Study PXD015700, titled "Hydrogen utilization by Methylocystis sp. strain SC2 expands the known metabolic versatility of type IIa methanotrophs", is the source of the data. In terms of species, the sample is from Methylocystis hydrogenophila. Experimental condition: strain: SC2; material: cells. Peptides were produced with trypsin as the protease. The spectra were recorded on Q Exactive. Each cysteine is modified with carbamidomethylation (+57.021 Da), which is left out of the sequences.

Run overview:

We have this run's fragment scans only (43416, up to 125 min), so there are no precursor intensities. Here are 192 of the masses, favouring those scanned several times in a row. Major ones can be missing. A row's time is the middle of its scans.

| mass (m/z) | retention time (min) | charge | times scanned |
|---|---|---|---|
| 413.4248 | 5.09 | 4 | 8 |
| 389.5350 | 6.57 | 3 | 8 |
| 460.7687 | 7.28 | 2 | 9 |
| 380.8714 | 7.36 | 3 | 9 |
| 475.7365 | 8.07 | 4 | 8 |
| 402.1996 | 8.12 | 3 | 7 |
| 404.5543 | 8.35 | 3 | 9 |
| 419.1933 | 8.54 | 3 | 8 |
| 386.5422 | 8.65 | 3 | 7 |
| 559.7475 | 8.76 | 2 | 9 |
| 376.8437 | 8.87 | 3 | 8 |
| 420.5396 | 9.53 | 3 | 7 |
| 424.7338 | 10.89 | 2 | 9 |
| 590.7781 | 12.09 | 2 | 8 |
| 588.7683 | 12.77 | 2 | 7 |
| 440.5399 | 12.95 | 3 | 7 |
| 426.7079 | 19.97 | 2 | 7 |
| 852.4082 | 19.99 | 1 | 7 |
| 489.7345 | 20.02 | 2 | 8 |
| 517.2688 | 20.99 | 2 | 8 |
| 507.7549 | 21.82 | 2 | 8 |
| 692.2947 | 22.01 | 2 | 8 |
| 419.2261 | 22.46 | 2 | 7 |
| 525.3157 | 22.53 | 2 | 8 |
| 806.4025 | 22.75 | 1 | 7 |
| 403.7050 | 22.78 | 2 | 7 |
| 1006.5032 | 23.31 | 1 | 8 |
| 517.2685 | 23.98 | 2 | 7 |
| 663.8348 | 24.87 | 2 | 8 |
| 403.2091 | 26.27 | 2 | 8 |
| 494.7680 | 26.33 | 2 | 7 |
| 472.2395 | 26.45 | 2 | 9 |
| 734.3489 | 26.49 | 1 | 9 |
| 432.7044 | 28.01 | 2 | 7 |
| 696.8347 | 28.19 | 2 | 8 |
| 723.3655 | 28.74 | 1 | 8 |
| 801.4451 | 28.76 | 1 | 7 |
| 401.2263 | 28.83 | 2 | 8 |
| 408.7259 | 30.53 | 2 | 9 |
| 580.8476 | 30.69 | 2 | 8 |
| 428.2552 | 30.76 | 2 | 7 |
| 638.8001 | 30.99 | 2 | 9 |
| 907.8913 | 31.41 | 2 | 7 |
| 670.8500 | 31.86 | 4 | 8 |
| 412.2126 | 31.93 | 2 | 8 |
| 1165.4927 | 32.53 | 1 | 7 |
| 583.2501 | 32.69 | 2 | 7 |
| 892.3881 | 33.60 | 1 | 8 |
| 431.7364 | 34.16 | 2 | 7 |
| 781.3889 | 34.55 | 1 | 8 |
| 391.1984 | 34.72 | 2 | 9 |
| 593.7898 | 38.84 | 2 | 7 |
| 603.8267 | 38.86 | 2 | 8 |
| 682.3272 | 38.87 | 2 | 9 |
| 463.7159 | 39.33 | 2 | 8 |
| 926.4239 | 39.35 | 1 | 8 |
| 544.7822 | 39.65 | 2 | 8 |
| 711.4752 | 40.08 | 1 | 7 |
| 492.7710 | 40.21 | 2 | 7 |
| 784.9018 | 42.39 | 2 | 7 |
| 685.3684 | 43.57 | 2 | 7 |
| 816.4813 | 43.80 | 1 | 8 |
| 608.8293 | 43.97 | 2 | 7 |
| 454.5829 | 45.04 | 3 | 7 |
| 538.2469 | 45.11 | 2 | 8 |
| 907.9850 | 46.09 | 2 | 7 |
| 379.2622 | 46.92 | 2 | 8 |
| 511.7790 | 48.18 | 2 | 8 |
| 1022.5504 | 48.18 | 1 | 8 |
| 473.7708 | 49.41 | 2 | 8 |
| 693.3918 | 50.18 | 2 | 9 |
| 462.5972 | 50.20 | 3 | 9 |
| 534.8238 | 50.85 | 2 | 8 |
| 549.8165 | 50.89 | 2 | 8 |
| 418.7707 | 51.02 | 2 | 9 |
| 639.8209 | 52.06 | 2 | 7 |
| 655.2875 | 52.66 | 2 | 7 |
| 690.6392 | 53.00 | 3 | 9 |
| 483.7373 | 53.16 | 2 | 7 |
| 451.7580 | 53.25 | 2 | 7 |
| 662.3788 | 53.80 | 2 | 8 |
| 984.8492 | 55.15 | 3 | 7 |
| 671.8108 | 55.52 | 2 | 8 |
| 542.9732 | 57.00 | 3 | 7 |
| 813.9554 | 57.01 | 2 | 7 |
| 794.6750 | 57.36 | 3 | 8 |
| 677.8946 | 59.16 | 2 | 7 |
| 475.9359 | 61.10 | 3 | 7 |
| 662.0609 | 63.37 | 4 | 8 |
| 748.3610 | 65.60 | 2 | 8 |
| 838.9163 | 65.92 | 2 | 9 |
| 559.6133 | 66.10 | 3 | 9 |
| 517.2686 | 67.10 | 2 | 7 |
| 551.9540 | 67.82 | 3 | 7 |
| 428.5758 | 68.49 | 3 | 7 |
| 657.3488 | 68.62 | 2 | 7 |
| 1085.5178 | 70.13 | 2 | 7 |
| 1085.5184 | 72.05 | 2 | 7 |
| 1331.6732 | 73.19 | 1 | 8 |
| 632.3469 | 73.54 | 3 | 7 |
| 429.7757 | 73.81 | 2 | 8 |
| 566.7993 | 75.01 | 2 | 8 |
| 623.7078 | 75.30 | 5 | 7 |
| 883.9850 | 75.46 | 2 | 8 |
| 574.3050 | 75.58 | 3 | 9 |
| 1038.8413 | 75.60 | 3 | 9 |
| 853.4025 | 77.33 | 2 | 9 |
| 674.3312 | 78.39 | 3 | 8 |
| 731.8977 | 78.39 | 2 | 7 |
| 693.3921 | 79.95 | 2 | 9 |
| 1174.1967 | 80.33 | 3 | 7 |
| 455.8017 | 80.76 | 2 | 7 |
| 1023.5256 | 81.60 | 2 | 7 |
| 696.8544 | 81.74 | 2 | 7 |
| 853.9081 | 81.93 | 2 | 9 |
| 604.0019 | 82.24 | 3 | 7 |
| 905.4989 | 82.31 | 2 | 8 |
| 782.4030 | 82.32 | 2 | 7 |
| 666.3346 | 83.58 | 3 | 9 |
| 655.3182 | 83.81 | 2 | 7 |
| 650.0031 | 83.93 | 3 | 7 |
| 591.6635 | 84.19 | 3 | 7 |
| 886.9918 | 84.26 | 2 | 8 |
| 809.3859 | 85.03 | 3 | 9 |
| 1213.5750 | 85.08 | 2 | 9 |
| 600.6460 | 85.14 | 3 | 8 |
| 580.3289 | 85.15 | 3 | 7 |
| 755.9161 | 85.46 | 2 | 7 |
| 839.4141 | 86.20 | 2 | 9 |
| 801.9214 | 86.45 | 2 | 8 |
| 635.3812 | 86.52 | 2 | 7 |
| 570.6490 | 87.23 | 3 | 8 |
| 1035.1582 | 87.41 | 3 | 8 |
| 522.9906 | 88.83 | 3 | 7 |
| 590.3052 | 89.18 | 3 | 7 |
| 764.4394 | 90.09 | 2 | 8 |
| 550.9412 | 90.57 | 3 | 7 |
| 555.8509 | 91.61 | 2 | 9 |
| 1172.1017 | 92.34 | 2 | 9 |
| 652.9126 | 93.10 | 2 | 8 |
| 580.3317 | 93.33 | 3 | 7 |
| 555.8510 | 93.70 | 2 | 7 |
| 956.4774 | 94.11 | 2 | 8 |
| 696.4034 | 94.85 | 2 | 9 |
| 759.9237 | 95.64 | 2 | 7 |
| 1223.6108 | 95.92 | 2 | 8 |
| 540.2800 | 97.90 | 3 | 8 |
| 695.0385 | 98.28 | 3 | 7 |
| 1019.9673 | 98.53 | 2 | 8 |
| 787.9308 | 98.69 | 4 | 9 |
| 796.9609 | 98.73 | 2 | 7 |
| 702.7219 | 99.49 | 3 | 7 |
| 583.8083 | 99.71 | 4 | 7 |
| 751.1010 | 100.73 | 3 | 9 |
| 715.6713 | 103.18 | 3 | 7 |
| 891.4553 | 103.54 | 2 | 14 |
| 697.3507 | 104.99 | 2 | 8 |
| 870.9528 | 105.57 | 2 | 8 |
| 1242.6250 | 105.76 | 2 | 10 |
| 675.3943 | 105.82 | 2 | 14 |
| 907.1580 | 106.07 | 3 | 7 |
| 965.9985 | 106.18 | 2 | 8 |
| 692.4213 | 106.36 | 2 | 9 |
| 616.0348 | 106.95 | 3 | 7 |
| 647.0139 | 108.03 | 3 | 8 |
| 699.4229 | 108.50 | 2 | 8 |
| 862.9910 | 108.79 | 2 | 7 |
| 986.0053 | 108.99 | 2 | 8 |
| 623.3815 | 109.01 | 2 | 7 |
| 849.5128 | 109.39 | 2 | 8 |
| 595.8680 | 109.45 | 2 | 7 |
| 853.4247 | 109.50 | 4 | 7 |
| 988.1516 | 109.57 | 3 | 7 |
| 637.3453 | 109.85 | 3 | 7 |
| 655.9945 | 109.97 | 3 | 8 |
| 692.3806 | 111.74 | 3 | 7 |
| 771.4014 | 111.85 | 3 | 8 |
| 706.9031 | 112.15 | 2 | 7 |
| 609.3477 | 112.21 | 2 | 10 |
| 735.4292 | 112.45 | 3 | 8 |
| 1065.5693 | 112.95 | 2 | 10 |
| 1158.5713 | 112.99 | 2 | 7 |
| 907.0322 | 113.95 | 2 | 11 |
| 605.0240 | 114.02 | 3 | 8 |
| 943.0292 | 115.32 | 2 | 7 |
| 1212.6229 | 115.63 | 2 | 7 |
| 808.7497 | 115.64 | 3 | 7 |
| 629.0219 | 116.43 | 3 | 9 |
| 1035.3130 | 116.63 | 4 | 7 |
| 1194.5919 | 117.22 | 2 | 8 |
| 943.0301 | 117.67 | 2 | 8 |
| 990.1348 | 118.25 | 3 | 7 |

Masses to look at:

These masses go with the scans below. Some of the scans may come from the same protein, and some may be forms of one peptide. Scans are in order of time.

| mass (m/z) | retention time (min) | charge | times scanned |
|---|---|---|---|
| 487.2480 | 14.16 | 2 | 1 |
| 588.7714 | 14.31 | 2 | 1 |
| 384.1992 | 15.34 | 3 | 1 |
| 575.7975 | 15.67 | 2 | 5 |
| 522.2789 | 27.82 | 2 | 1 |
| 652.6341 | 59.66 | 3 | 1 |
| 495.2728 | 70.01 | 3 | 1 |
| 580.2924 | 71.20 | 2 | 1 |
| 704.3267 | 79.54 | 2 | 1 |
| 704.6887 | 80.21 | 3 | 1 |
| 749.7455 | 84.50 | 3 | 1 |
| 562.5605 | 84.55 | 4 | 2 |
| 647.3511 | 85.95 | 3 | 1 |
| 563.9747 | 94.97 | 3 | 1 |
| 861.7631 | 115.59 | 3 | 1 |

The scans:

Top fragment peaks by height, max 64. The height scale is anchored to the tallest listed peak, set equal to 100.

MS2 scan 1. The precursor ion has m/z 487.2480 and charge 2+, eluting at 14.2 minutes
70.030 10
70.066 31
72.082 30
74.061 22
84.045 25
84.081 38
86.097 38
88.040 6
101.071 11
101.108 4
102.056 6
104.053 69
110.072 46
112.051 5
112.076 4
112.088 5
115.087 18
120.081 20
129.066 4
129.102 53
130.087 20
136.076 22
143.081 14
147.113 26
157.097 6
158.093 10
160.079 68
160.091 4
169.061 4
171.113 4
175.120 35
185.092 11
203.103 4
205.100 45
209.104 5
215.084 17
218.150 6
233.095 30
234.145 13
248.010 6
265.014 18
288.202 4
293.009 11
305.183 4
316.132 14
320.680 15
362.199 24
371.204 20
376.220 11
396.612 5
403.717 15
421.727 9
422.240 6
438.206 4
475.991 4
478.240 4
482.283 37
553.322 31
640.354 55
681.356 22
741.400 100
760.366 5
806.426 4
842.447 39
Interpreted peaks: -
Proposed sequence: no peptide assigned

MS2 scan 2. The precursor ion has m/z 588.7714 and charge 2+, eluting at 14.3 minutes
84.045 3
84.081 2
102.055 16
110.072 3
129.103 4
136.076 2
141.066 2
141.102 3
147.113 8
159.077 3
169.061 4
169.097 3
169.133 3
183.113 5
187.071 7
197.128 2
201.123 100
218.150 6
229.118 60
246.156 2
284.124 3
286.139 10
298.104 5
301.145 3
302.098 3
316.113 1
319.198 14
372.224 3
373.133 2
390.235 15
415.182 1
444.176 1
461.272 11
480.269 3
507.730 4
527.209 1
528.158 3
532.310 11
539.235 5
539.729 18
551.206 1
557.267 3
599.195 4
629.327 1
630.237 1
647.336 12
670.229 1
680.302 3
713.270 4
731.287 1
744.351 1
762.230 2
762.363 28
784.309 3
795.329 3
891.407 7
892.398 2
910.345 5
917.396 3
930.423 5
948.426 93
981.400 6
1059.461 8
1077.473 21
Interpreted peaks:
- y1, 147.11
- y2, 218.15
- y3, 319.20
- y4, 390.24
- y5, 461.27
- y6, 532.31
- y7, 647.34
- y8, 762.36
- y9, 891.41
- y10, 948.43
- y11, 1077.47
- y11²⁺, 539.24
- b2, 229.12
- b3, 286.14
- b4, 415.18
- y1-H2O, 129.10
- y4-H2O, 372.22
- y7-H2O, 629.33
- y8-H2O, 744.35
- y10-H2O, 930.42
- y11-H2O, 1059.46
- a2, 201.12
- int(EG-CO), 159.08
- int(EG-H2O), 169.06
- int(EG), 187.07
- int(EGE-H2O), 298.10
- int(GED), 302.10
- int(EGE), 316.11
- int(DDAA), 373.13
- imm(E-H2O), 84.05
- imm(K-NH3), 84.08
- imm(E), 102.06
Proposed sequence: VEGEDDAAATAK (firm, 99%)

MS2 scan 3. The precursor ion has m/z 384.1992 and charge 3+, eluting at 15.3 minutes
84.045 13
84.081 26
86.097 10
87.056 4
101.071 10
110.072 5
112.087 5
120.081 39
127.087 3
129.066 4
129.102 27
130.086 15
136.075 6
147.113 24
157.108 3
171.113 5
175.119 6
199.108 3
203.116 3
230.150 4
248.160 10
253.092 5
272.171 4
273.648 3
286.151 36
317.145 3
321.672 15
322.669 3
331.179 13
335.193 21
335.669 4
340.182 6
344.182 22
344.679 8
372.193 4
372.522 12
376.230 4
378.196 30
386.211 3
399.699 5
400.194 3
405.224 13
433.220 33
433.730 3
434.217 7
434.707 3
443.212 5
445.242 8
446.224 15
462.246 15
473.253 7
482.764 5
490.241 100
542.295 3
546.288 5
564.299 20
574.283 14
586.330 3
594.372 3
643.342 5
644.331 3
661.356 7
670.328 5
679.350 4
Interpreted peaks:
- y1, 147.11
- y2, 248.16
- y3, 335.19
- y5, 564.30
- y6, 661.36
- y6²⁺, 331.18
- b2, 286.15
- b3, 433.22
- b4, 490.24
- y1-H2O, 129.10
- y1-NH3, 130.09
- y2-H2O, 230.15
- y4-H2O, 445.24
- y4-NH3, 446.22
- y5-H2O, 546.29
- y5-H2O²⁺, 273.65
- y6-H2O, 643.34
- y6-NH3, 644.33
- y6-NH3²⁺, 322.67
- b6-H2O, 670.33
- b6-H2O²⁺, 335.67
- b7-H2O²⁺, 399.70
- b7-NH3²⁺, 400.19
- b8-H2O²⁺, 443.21
- a3, 405.22
- a4, 462.25
- parent-H2O³⁺, 378.20
- int(PT-CO), 171.11
- int(PT), 199.11
- int(TQS), 317.15
- imm(E-H2O), 84.05
- imm(K-NH3), 84.08
- imm(Q), 101.07
- imm(R-NH3), 112.09
- imm(F), 120.08
Proposed sequence: REFGPTQSTK (firm, 99%)

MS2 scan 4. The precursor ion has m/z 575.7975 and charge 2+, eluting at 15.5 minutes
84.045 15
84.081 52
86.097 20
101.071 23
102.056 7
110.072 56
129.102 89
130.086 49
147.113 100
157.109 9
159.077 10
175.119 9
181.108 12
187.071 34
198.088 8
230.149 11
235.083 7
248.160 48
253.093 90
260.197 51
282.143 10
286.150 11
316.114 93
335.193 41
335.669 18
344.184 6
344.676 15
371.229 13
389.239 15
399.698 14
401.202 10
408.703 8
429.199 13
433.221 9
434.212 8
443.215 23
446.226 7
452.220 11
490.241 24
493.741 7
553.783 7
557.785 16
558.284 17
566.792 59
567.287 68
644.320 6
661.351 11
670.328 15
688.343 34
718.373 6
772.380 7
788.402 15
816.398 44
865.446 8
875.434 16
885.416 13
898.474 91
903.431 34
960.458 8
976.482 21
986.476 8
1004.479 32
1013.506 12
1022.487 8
The same neutral mass as scan 3, in a different charge state and at about the same time. Recurring here: scan 3's b2, b3, b4, y1, y2, y3 and y6.
Interpreted peaks:
- y1, 147.11
- y2, 248.16
- y3, 335.19
- y6, 661.35
- y7, 718.37
- y8, 865.45
- b2, 286.15
- b3, 433.22
- b4, 490.24
- b6, 688.34
- b6²⁺, 344.68
- b7, 816.40
- b7²⁺, 408.70
- b8, 903.43
- b8²⁺, 452.22
- b9, 1004.48
- y1-H2O, 129.10
- y1-NH3, 130.09
- y2-H2O, 230.15
- y4-NH3, 446.23
- y6-NH3, 644.32
- y9-H2O, 976.48
- b6-H2O, 670.33
- b6-H2O²⁺, 335.67
- b7-H2O²⁺, 399.70
- b8-H2O, 885.42
- b8-H2O²⁺, 443.22
- b9-H2O, 986.48
- b9-H2O²⁺, 493.74
- a7, 788.40
- a8, 875.43
- parent-H2O²⁺, 566.79
- parent-NH3²⁺, 567.29
- imm(E-H2O), 84.05
- imm(K-NH3), 84.08
- imm(Q), 101.07
- imm(E), 102.06
Proposed sequence: REFGPTQSTK (firm, 99%)

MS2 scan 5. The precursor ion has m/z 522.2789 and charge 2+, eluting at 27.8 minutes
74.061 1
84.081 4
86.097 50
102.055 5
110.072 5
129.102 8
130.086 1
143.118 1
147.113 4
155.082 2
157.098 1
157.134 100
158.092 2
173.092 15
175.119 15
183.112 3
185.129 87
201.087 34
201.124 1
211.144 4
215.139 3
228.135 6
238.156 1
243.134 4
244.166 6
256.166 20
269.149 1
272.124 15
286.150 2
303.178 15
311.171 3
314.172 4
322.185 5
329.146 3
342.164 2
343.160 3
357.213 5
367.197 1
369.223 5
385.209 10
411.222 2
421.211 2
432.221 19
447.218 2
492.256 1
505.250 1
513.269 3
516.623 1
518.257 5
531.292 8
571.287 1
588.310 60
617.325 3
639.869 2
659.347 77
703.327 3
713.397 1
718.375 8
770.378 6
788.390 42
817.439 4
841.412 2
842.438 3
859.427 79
Interpreted peaks:
- y1, 175.12
- y3, 303.18
- y4, 432.22
- y5, 531.29
- y6, 588.31
- y7, 659.35
- y8, 788.39
- y9, 859.43
- b2, 185.13
- b3, 256.17
- b4, 385.21
- b6, 513.27
- y1-NH3, 158.09
- y3-NH3, 286.15
- y6-NH3, 571.29
- y8-H2O, 770.38
- y9-H2O, 841.41
- y9-H2O²⁺, 421.21
- b3-H2O, 238.16
- b4-H2O, 367.20
- a2, 157.13
- a4, 357.21
- int(GV-CO), 129.10
- int(GV), 157.10
- int(AE-CO), 173.09
- int(AE), 201.09
- int(AGV), 228.14
- int(AEA), 272.12
- int(LAE), 314.17
- int(AEAG), 329.15
- int(GVEG), 343.16
- imm(L/I), 86.10
- imm(E), 102.06
Proposed sequence: ALAEAGVEGAR (firm, 99%)

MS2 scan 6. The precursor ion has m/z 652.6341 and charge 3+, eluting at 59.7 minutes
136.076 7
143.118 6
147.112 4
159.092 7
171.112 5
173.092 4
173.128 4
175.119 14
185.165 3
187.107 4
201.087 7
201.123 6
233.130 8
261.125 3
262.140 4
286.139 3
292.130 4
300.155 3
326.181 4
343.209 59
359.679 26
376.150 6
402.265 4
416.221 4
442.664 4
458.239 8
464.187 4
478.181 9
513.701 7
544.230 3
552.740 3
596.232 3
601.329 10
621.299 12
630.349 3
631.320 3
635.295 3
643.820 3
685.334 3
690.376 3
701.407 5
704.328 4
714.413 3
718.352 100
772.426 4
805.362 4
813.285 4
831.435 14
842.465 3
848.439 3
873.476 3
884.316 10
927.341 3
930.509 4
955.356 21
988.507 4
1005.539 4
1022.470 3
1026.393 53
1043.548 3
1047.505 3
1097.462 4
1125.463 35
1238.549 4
Interpreted peaks:
- y1, 175.12
- y3, 343.21
- y4, 458.24
- y5, 621.30
- y6, 718.35
- y6²⁺, 359.68
- y7, 831.44
- y7²⁺, 416.22
- y8, 930.51
- b5, 596.23
- b7, 813.29
- b8, 884.32
- b8²⁺, 442.66
- b9, 955.36
- b9²⁺, 478.18
- b10, 1026.39
- b10²⁺, 513.70
- b11, 1125.46
- b12, 1238.55
- y3-NH3, 326.18
- y12-NH3²⁺, 643.82
- a2, 187.11
- a11, 1097.46
- int(AV-CO), 143.12
- int(AV), 171.11
- int(PY-CO), 233.13
- int(PY), 261.13
- int(PYD), 376.15
- imm(Y), 136.08
Proposed sequence: DVEDHGCAAAVLPYDPAR (firm, 99%)

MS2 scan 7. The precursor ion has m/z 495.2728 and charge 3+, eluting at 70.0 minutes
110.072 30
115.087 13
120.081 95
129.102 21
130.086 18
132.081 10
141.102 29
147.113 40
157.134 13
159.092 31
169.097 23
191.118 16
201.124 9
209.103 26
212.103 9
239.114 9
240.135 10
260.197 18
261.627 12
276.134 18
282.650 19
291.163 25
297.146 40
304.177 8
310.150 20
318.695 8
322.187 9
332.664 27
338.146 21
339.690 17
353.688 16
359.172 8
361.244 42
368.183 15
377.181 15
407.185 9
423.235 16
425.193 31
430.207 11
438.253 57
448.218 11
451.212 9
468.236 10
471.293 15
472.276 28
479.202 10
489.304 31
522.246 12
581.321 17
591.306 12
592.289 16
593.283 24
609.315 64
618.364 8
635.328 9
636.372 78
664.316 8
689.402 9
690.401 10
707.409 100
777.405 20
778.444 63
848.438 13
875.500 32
Interpreted peaks:
- y1, 147.11
- y2, 260.20
- y3, 361.24
- y4, 489.30
- y5, 636.37
- y6, 707.41
- y7, 778.44
- y8, 875.50
- y8²⁺, 438.25
- b3, 425.19
- b5, 609.32
- b6²⁺, 353.69
- b7, 777.41
- b8, 848.44
- y1-H2O, 129.10
- y1-NH3, 130.09
- y4-H2O, 471.29
- y4-NH3, 472.28
- y5-H2O, 618.36
- y6-H2O, 689.40
- b3-H2O, 407.19
- b5-H2O, 591.31
- a5, 581.32
- int(PA-CO), 141.10
- int(PA), 169.10
- int(HA), 209.10
- int(TH), 239.11
- int(PAA), 240.14
- int(FQ), 276.13
- int(THA), 310.15
- int(HAL), 322.19
- int(FQT-H2O), 359.17
- int(FQT), 377.18
- int(THAL), 423.24
- int(AFQT), 448.22
- imm(H), 110.07
- imm(F), 120.08
- imm(W), 159.09
Proposed sequence: WTHALPAAFQTLK (firm, 99%)

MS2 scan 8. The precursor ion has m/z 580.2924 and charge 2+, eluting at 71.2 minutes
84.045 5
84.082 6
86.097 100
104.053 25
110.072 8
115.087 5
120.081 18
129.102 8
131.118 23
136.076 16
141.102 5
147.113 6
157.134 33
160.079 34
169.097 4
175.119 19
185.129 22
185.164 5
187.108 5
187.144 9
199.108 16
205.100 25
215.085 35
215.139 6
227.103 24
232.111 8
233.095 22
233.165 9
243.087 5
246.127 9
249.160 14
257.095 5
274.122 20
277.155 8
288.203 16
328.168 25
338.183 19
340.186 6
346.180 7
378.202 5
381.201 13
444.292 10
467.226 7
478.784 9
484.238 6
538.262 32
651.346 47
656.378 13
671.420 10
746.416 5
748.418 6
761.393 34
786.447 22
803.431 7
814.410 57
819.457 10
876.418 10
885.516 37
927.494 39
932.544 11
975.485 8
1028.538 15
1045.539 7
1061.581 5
Interpreted peaks:
- y1, 175.12
- y2, 338.18
- y3, 467.23
- y4, 538.26
- y5, 651.35
- y6, 814.41
- y7, 927.49
- y8, 1028.54
- b2, 233.10
- b3, 346.18
- b2-H2O, 215.09
- b3-H2O, 328.17
- a2, 205.10
- int(LA-CO), 157.13
- int(LA), 185.13
- int(TL-CO), 187.14
- int(TL), 215.14
- int(LY-CO), 249.16
- int(LY), 277.16
- int(TLY), 378.20
- imm(E-H2O), 84.05
- imm(L/I), 86.10
- imm(M), 104.05
- imm(Y), 136.08
Proposed sequence: MTLYLAEYR (firm, 99%)

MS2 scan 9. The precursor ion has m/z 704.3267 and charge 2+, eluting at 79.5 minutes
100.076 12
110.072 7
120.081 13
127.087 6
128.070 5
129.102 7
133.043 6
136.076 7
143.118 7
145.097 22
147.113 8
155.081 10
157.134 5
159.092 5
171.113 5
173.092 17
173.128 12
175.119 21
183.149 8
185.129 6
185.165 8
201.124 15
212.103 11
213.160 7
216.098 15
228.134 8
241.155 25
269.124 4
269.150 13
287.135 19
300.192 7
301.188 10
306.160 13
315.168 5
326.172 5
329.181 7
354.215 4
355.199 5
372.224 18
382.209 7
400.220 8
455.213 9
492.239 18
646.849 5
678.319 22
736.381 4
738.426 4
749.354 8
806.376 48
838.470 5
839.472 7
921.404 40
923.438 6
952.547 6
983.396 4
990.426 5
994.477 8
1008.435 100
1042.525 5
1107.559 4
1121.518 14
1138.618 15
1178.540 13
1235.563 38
Interpreted peaks:
- y1, 175.12
- y2, 306.16
- y3, 492.24
- y4, 678.32
- y5, 749.35
- y6, 806.38
- y7, 921.40
- y8, 1008.44
- y9, 1121.52
- y10, 1178.54
- y11, 1235.56
- b2, 173.09
- b4, 287.14
- b5, 400.22
- y8-H2O, 990.43
- b2-H2O, 155.08
- b3-H2O, 212.10
- b4-H2O, 269.12
- b5-H2O, 382.21
- a2, 145.10
- a5, 372.22
- int(GL-CO), 143.12
- int(GL), 171.11
- int(LS-CO), 173.13
- int(LS), 201.12
- int(TGG), 216.10
- int(GGL), 228.13
- int(GGLS), 315.17
- int(TGGL), 329.18
- imm(W), 159.09
Proposed sequence: ATGGLSDGAWWMR (firm, 99%)

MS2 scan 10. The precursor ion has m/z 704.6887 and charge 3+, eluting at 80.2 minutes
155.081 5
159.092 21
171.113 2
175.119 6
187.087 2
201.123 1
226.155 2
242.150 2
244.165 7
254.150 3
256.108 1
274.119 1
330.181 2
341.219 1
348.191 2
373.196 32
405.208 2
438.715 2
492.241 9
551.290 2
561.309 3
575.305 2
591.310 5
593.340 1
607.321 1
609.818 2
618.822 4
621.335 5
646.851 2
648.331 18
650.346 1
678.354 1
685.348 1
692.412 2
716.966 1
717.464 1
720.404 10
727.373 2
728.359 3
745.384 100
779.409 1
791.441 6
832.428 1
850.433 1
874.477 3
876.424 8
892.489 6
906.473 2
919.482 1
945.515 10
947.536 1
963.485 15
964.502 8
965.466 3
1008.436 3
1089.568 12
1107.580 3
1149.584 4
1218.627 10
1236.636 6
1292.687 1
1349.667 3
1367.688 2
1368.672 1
Interpreted peaks:
- y1, 175.12
- y3, 405.21
- y4, 492.24
- y5, 591.31
- y6, 648.33
- y7, 745.38
- y7²⁺, 373.20
- y8, 876.42
- y8²⁺, 438.72
- b2, 171.11
- b3, 242.15
- b6, 621.34
- b7, 720.40
- b8, 791.44
- b9, 892.49
- b11²⁺, 575.31
- b12, 1236.64
- b12²⁺, 618.82
- b13, 1367.69
- y7-H2O, 727.37
- y7-NH3, 728.36
- b9-H2O, 874.48
- b10-H2O, 945.52
- b12-H2O, 1218.63
- b12-H2O²⁺, 609.82
- b13-H2O, 1349.67
- a6, 593.34
- a7, 692.41
- int(PG), 155.08
- int(PGV), 254.15
- int(WS-H2O), 256.11
- int(WS), 274.12
- imm(W), 159.09
Proposed sequence: LGALEHVATAWSMPGVSTER (firm, 99%)

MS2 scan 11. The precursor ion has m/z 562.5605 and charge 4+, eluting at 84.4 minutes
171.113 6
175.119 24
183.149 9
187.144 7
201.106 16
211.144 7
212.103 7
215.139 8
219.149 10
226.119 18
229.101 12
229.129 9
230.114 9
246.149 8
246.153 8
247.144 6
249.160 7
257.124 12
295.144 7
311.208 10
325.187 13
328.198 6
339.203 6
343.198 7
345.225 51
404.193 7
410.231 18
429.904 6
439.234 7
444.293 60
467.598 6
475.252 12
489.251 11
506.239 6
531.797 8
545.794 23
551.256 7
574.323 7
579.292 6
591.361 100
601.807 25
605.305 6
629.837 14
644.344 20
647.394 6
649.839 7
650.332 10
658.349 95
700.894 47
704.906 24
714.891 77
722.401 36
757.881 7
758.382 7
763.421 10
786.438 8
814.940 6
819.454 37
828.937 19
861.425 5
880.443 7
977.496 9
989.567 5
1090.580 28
Interpreted peaks:
- y1, 175.12
- y2, 246.15
- y3, 345.23
- y4, 444.29
- y5, 591.36
- y6, 722.40
- y7, 819.45
- y7²⁺, 410.23
- y9, 989.57
- b2, 211.14
- b9, 1090.58
- b9²⁺, 545.79
- b11²⁺, 629.84
- b12²⁺, 658.35
- b12³⁺, 439.23
- b13²⁺, 714.89
- b14²⁺, 763.42
- b15²⁺, 828.94
- y2-NH3, 229.13
- y3-NH3, 328.20
- b12-NH3²⁺, 649.84
- a2, 183.15
- int(GL), 171.11
- int(PM-CO), 201.11
- int(PN), 212.10
- int(FV-CO), 219.15
- int(PAG), 226.12
- int(PM), 229.10
- int(FV), 247.14
- int(PAGL), 339.20
- int(LPMF), 489.25
Proposed sequence: LPFVERPNHPAGLPMFVVAR (firm, 99%)

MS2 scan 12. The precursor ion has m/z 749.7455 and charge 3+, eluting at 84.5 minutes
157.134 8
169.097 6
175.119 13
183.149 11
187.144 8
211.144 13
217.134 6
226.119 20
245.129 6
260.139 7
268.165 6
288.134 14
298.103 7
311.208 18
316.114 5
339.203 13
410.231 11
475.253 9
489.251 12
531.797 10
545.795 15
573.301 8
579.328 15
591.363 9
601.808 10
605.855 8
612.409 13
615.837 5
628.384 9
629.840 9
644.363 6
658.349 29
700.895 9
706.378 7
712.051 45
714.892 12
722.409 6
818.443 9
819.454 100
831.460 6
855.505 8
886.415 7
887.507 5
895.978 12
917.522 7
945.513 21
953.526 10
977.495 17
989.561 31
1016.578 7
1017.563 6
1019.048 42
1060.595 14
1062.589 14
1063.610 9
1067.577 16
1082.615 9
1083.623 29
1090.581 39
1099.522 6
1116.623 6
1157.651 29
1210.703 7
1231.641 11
Same neutral mass as scan 11, in a different charge state and at about the same time. Shared peaks include scan 11's b12²⁺, b13²⁺, y1, y5, y6, y7, y7²⁺ and y9.
Interpreted peaks:
- y1, 175.12
- y5, 591.36
- y6, 722.41
- y7, 819.45
- y7²⁺, 410.23
- y9, 989.56
- y10, 1060.60
- y11, 1157.65
- y11²⁺, 579.33
- y15²⁺, 831.46
- y16²⁺, 895.98
- y17²⁺, 945.51
- y18²⁺, 1019.05
- y19²⁺, 1067.58
- y19³⁺, 712.05
- b2, 211.14
- b8, 953.53
- b9, 1090.58
- b9²⁺, 545.80
- b11²⁺, 629.84
- b12²⁺, 658.35
- b13²⁺, 714.89
- b13-NH3²⁺, 706.38
- a2, 183.15
- a9, 1062.59
- int(PA), 169.10
- int(PF-CO), 217.13
- int(PAG), 226.12
- int(PF), 245.13
- int(GLP), 268.17
- int(PAGL), 339.20
- int(LPMF), 489.25
Proposed sequence: LPFVERPNHPAGLPMFVVAR (firm, 99%)

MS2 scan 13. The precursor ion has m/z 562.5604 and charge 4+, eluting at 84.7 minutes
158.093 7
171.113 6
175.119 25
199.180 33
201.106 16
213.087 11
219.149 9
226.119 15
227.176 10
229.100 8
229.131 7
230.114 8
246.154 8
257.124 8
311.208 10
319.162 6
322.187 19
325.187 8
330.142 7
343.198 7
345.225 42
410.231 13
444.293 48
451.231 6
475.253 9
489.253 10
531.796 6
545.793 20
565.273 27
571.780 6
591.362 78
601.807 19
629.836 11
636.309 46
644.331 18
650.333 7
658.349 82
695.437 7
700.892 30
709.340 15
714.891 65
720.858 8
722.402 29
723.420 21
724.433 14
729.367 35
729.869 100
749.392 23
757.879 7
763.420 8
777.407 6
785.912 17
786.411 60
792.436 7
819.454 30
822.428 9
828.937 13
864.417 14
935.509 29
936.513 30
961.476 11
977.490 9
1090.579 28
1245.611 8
Same precursor as scan 11 and at about the same time. Recurring here: scan 11's y1, y2, y3, y4, y5, y6, y7 and y7²⁺.
Interpreted peaks:
- y1, 175.12
- y2, 246.15
- y3, 345.23
- y4, 444.29
- y5, 591.36
- y6, 722.40
- y7, 819.45
- y7²⁺, 410.23
- b9, 1090.58
- b9²⁺, 545.79
- b11²⁺, 629.84
- b12²⁺, 658.35
- b13²⁺, 714.89
- b14²⁺, 763.42
- b15²⁺, 828.94
- y1-NH3, 158.09
- y2-NH3, 229.13
- y17-H2O²⁺, 936.51
- b8-H2O, 935.51
- int(GL), 171.11
- int(PM-CO), 201.11
- int(PAG), 226.12
- int(PM), 229.10
- int(LPMF), 489.25
Proposed sequence: LPFVERPNHPAGLPMFVVAR (firm, 99%)

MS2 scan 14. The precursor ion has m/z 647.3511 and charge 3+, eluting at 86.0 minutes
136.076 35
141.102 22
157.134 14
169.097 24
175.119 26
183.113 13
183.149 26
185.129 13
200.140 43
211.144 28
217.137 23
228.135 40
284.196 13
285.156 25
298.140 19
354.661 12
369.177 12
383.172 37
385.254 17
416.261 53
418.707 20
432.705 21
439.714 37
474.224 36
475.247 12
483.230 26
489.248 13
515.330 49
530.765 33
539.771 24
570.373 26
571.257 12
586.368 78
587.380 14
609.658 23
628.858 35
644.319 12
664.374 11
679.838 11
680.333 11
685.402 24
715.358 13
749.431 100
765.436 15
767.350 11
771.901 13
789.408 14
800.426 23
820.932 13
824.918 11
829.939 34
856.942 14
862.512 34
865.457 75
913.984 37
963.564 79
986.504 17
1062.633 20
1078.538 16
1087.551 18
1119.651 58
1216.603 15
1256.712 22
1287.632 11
Interpreted peaks: -
Proposed sequence: unassigned

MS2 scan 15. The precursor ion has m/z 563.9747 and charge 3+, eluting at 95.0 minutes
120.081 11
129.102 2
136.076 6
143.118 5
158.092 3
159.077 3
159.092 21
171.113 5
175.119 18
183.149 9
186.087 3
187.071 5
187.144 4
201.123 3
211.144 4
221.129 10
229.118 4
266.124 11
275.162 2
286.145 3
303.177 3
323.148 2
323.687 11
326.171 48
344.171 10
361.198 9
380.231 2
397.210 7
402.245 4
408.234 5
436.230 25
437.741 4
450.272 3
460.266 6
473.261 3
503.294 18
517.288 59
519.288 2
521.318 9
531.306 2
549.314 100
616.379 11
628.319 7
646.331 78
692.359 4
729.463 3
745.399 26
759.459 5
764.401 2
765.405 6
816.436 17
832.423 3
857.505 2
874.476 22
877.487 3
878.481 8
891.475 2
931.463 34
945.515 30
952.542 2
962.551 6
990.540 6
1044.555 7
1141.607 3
Interpreted peaks:
- y1, 175.12
- y2, 361.20
- y3, 460.27
- y4, 517.29
- y5, 646.33
- y6, 745.40
- y7, 816.44
- y8, 931.46
- y9, 1044.56
- y10, 1141.61
- b2, 266.12
- b3, 323.15
- b4, 436.23
- b5, 549.31
- b5²⁺, 275.16
- b6²⁺, 323.69
- b7²⁺, 380.23
- b8, 874.48
- b8²⁺, 437.74
- b9, 945.52
- b9²⁺, 473.26
- y1-NH3, 158.09
- y2-NH3, 344.17
- y5-H2O, 628.32
- b5-H2O, 531.31
- a4, 408.23
- a5, 521.32
- int(GL-CO), 143.12
- int(DA-CO), 159.08
- int(GL), 171.11
- int(LP-CO), 183.15
- int(QG), 186.09
- int(DA), 187.07
- int(LD-CO), 201.12
- int(LP), 211.14
- int(LD), 229.12
- int(PLD), 326.17
- int(PLDA), 397.21
- imm(W), 159.09
Proposed sequence: HQGLLPLDAVEGVWR (firm, 99%)

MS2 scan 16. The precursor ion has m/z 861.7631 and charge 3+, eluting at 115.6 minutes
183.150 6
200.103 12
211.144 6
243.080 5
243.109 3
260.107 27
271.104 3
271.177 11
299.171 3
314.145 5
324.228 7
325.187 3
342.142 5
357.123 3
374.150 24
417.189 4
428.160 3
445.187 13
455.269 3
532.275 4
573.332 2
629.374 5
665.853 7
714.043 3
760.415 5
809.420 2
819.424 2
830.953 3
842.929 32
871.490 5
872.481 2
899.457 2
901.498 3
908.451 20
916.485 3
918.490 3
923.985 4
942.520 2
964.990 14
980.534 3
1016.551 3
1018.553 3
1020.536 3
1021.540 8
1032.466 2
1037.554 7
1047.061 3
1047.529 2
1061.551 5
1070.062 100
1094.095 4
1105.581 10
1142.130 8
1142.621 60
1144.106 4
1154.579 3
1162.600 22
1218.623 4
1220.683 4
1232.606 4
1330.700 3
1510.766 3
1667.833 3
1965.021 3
Interpreted peaks:
- y4, 532.28
- y7, 916.49
- y11, 1330.70
- y11²⁺, 665.85
- y15²⁺, 842.93
- y16²⁺, 908.45
- y17²⁺, 964.99
- y18²⁺, 1021.54
- y19²⁺, 1070.06
- y20²⁺, 1105.58
- y21²⁺, 1162.60
- b2, 260.11
- b3, 374.15
- b4, 445.19
- b8, 899.46
- b16, 1667.83
- y19-NH3²⁺, 1061.55
- b2-NH3, 243.08
- b3-NH3, 357.12
- b4-NH3, 428.16
- a4, 417.19
- int(PL-CO), 183.15
- int(PL), 211.14
- int(QN), 243.11
- int(QNA), 314.15
- int(PLL), 324.23
- int(PLLM), 455.27
Proposed sequence: MQNAPLLMPAADTLAELRDEIDR (good, 90%)
Likely also present: AAGVPINLADRPALSDFIMGAIVNR, 3+, precursor 861.13. Ions: b3 200.10, b4 299.17, y6 629.37, y7 760.42

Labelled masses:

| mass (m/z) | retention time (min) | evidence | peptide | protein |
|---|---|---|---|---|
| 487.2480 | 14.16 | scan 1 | unknown | - |
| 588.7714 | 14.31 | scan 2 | VEGEDDAAATAK | GDP-mannose pyrophosphatase (A0A3G8M354) |
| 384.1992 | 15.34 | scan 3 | REFGPTQSTK | 3',5'-cyclic-nucleotide phosphodiesterase (A0A3G8M592) |
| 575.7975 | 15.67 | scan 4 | REFGPTQSTK | 3',5'-cyclic-nucleotide phosphodiesterase (A0A3G8M592) |
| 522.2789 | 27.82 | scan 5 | ALAEAGVEGAR | chorismate mutase (A0A3G8M6H8) |
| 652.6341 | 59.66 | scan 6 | DVEDHGCAAAVLPYDPAR | GDP-mannose pyrophosphatase (A0A3G8M354) |
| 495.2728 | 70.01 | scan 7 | WTHALPAAFQTLK | chorismate mutase (A0A3G8M6H8) |
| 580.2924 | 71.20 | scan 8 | MTLYLAEYR | GDP-mannose pyrophosphatase (A0A3G8M354) |
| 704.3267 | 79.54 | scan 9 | ATGGLSDGAWWMR | chorismate mutase (A0A3G8M6H8) |
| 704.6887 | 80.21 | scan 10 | LGALEHVATAWSMPGVSTER | GDP-mannose pyrophosphatase (A0A3G8M354) |
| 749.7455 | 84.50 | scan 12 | LPFVERPNHPAGLPMFVVAR | chorismate mutase (A0A3G8M6H8) |
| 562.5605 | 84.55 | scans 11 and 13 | LPFVERPNHPAGLPMFVVAR | chorismate mutase (A0A3G8M6H8) |
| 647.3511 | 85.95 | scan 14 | unknown | - |
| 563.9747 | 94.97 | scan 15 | HQGLLPLDAVEGVWR | chorismate mutase (A0A3G8M6H8) |
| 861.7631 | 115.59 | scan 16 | MQNAPLLMPAADTLAELRDEIDR | chorismate mutase (A0A3G8M6H8) |

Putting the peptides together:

- Scans 2, 6, 8 and 10: 4 peptides of GDP-mannose pyrophosphatase (EHO51_06425, A0A3G8M354, Methylocystis rosea). These scans cover residues 34-51, 81-92 and 103-131 of its 189 residues.
- Scans 5, 7, 9, 11, 12, 13, 15 and 16: 6 peptides of chorismate mutase (EHO51_09325, A0A3G8M6H8, Methylocystis rosea). These scans cover residues 1-23, 71-85, 150-162, 175-194, 214-226 and 257-267 of its 292 residues.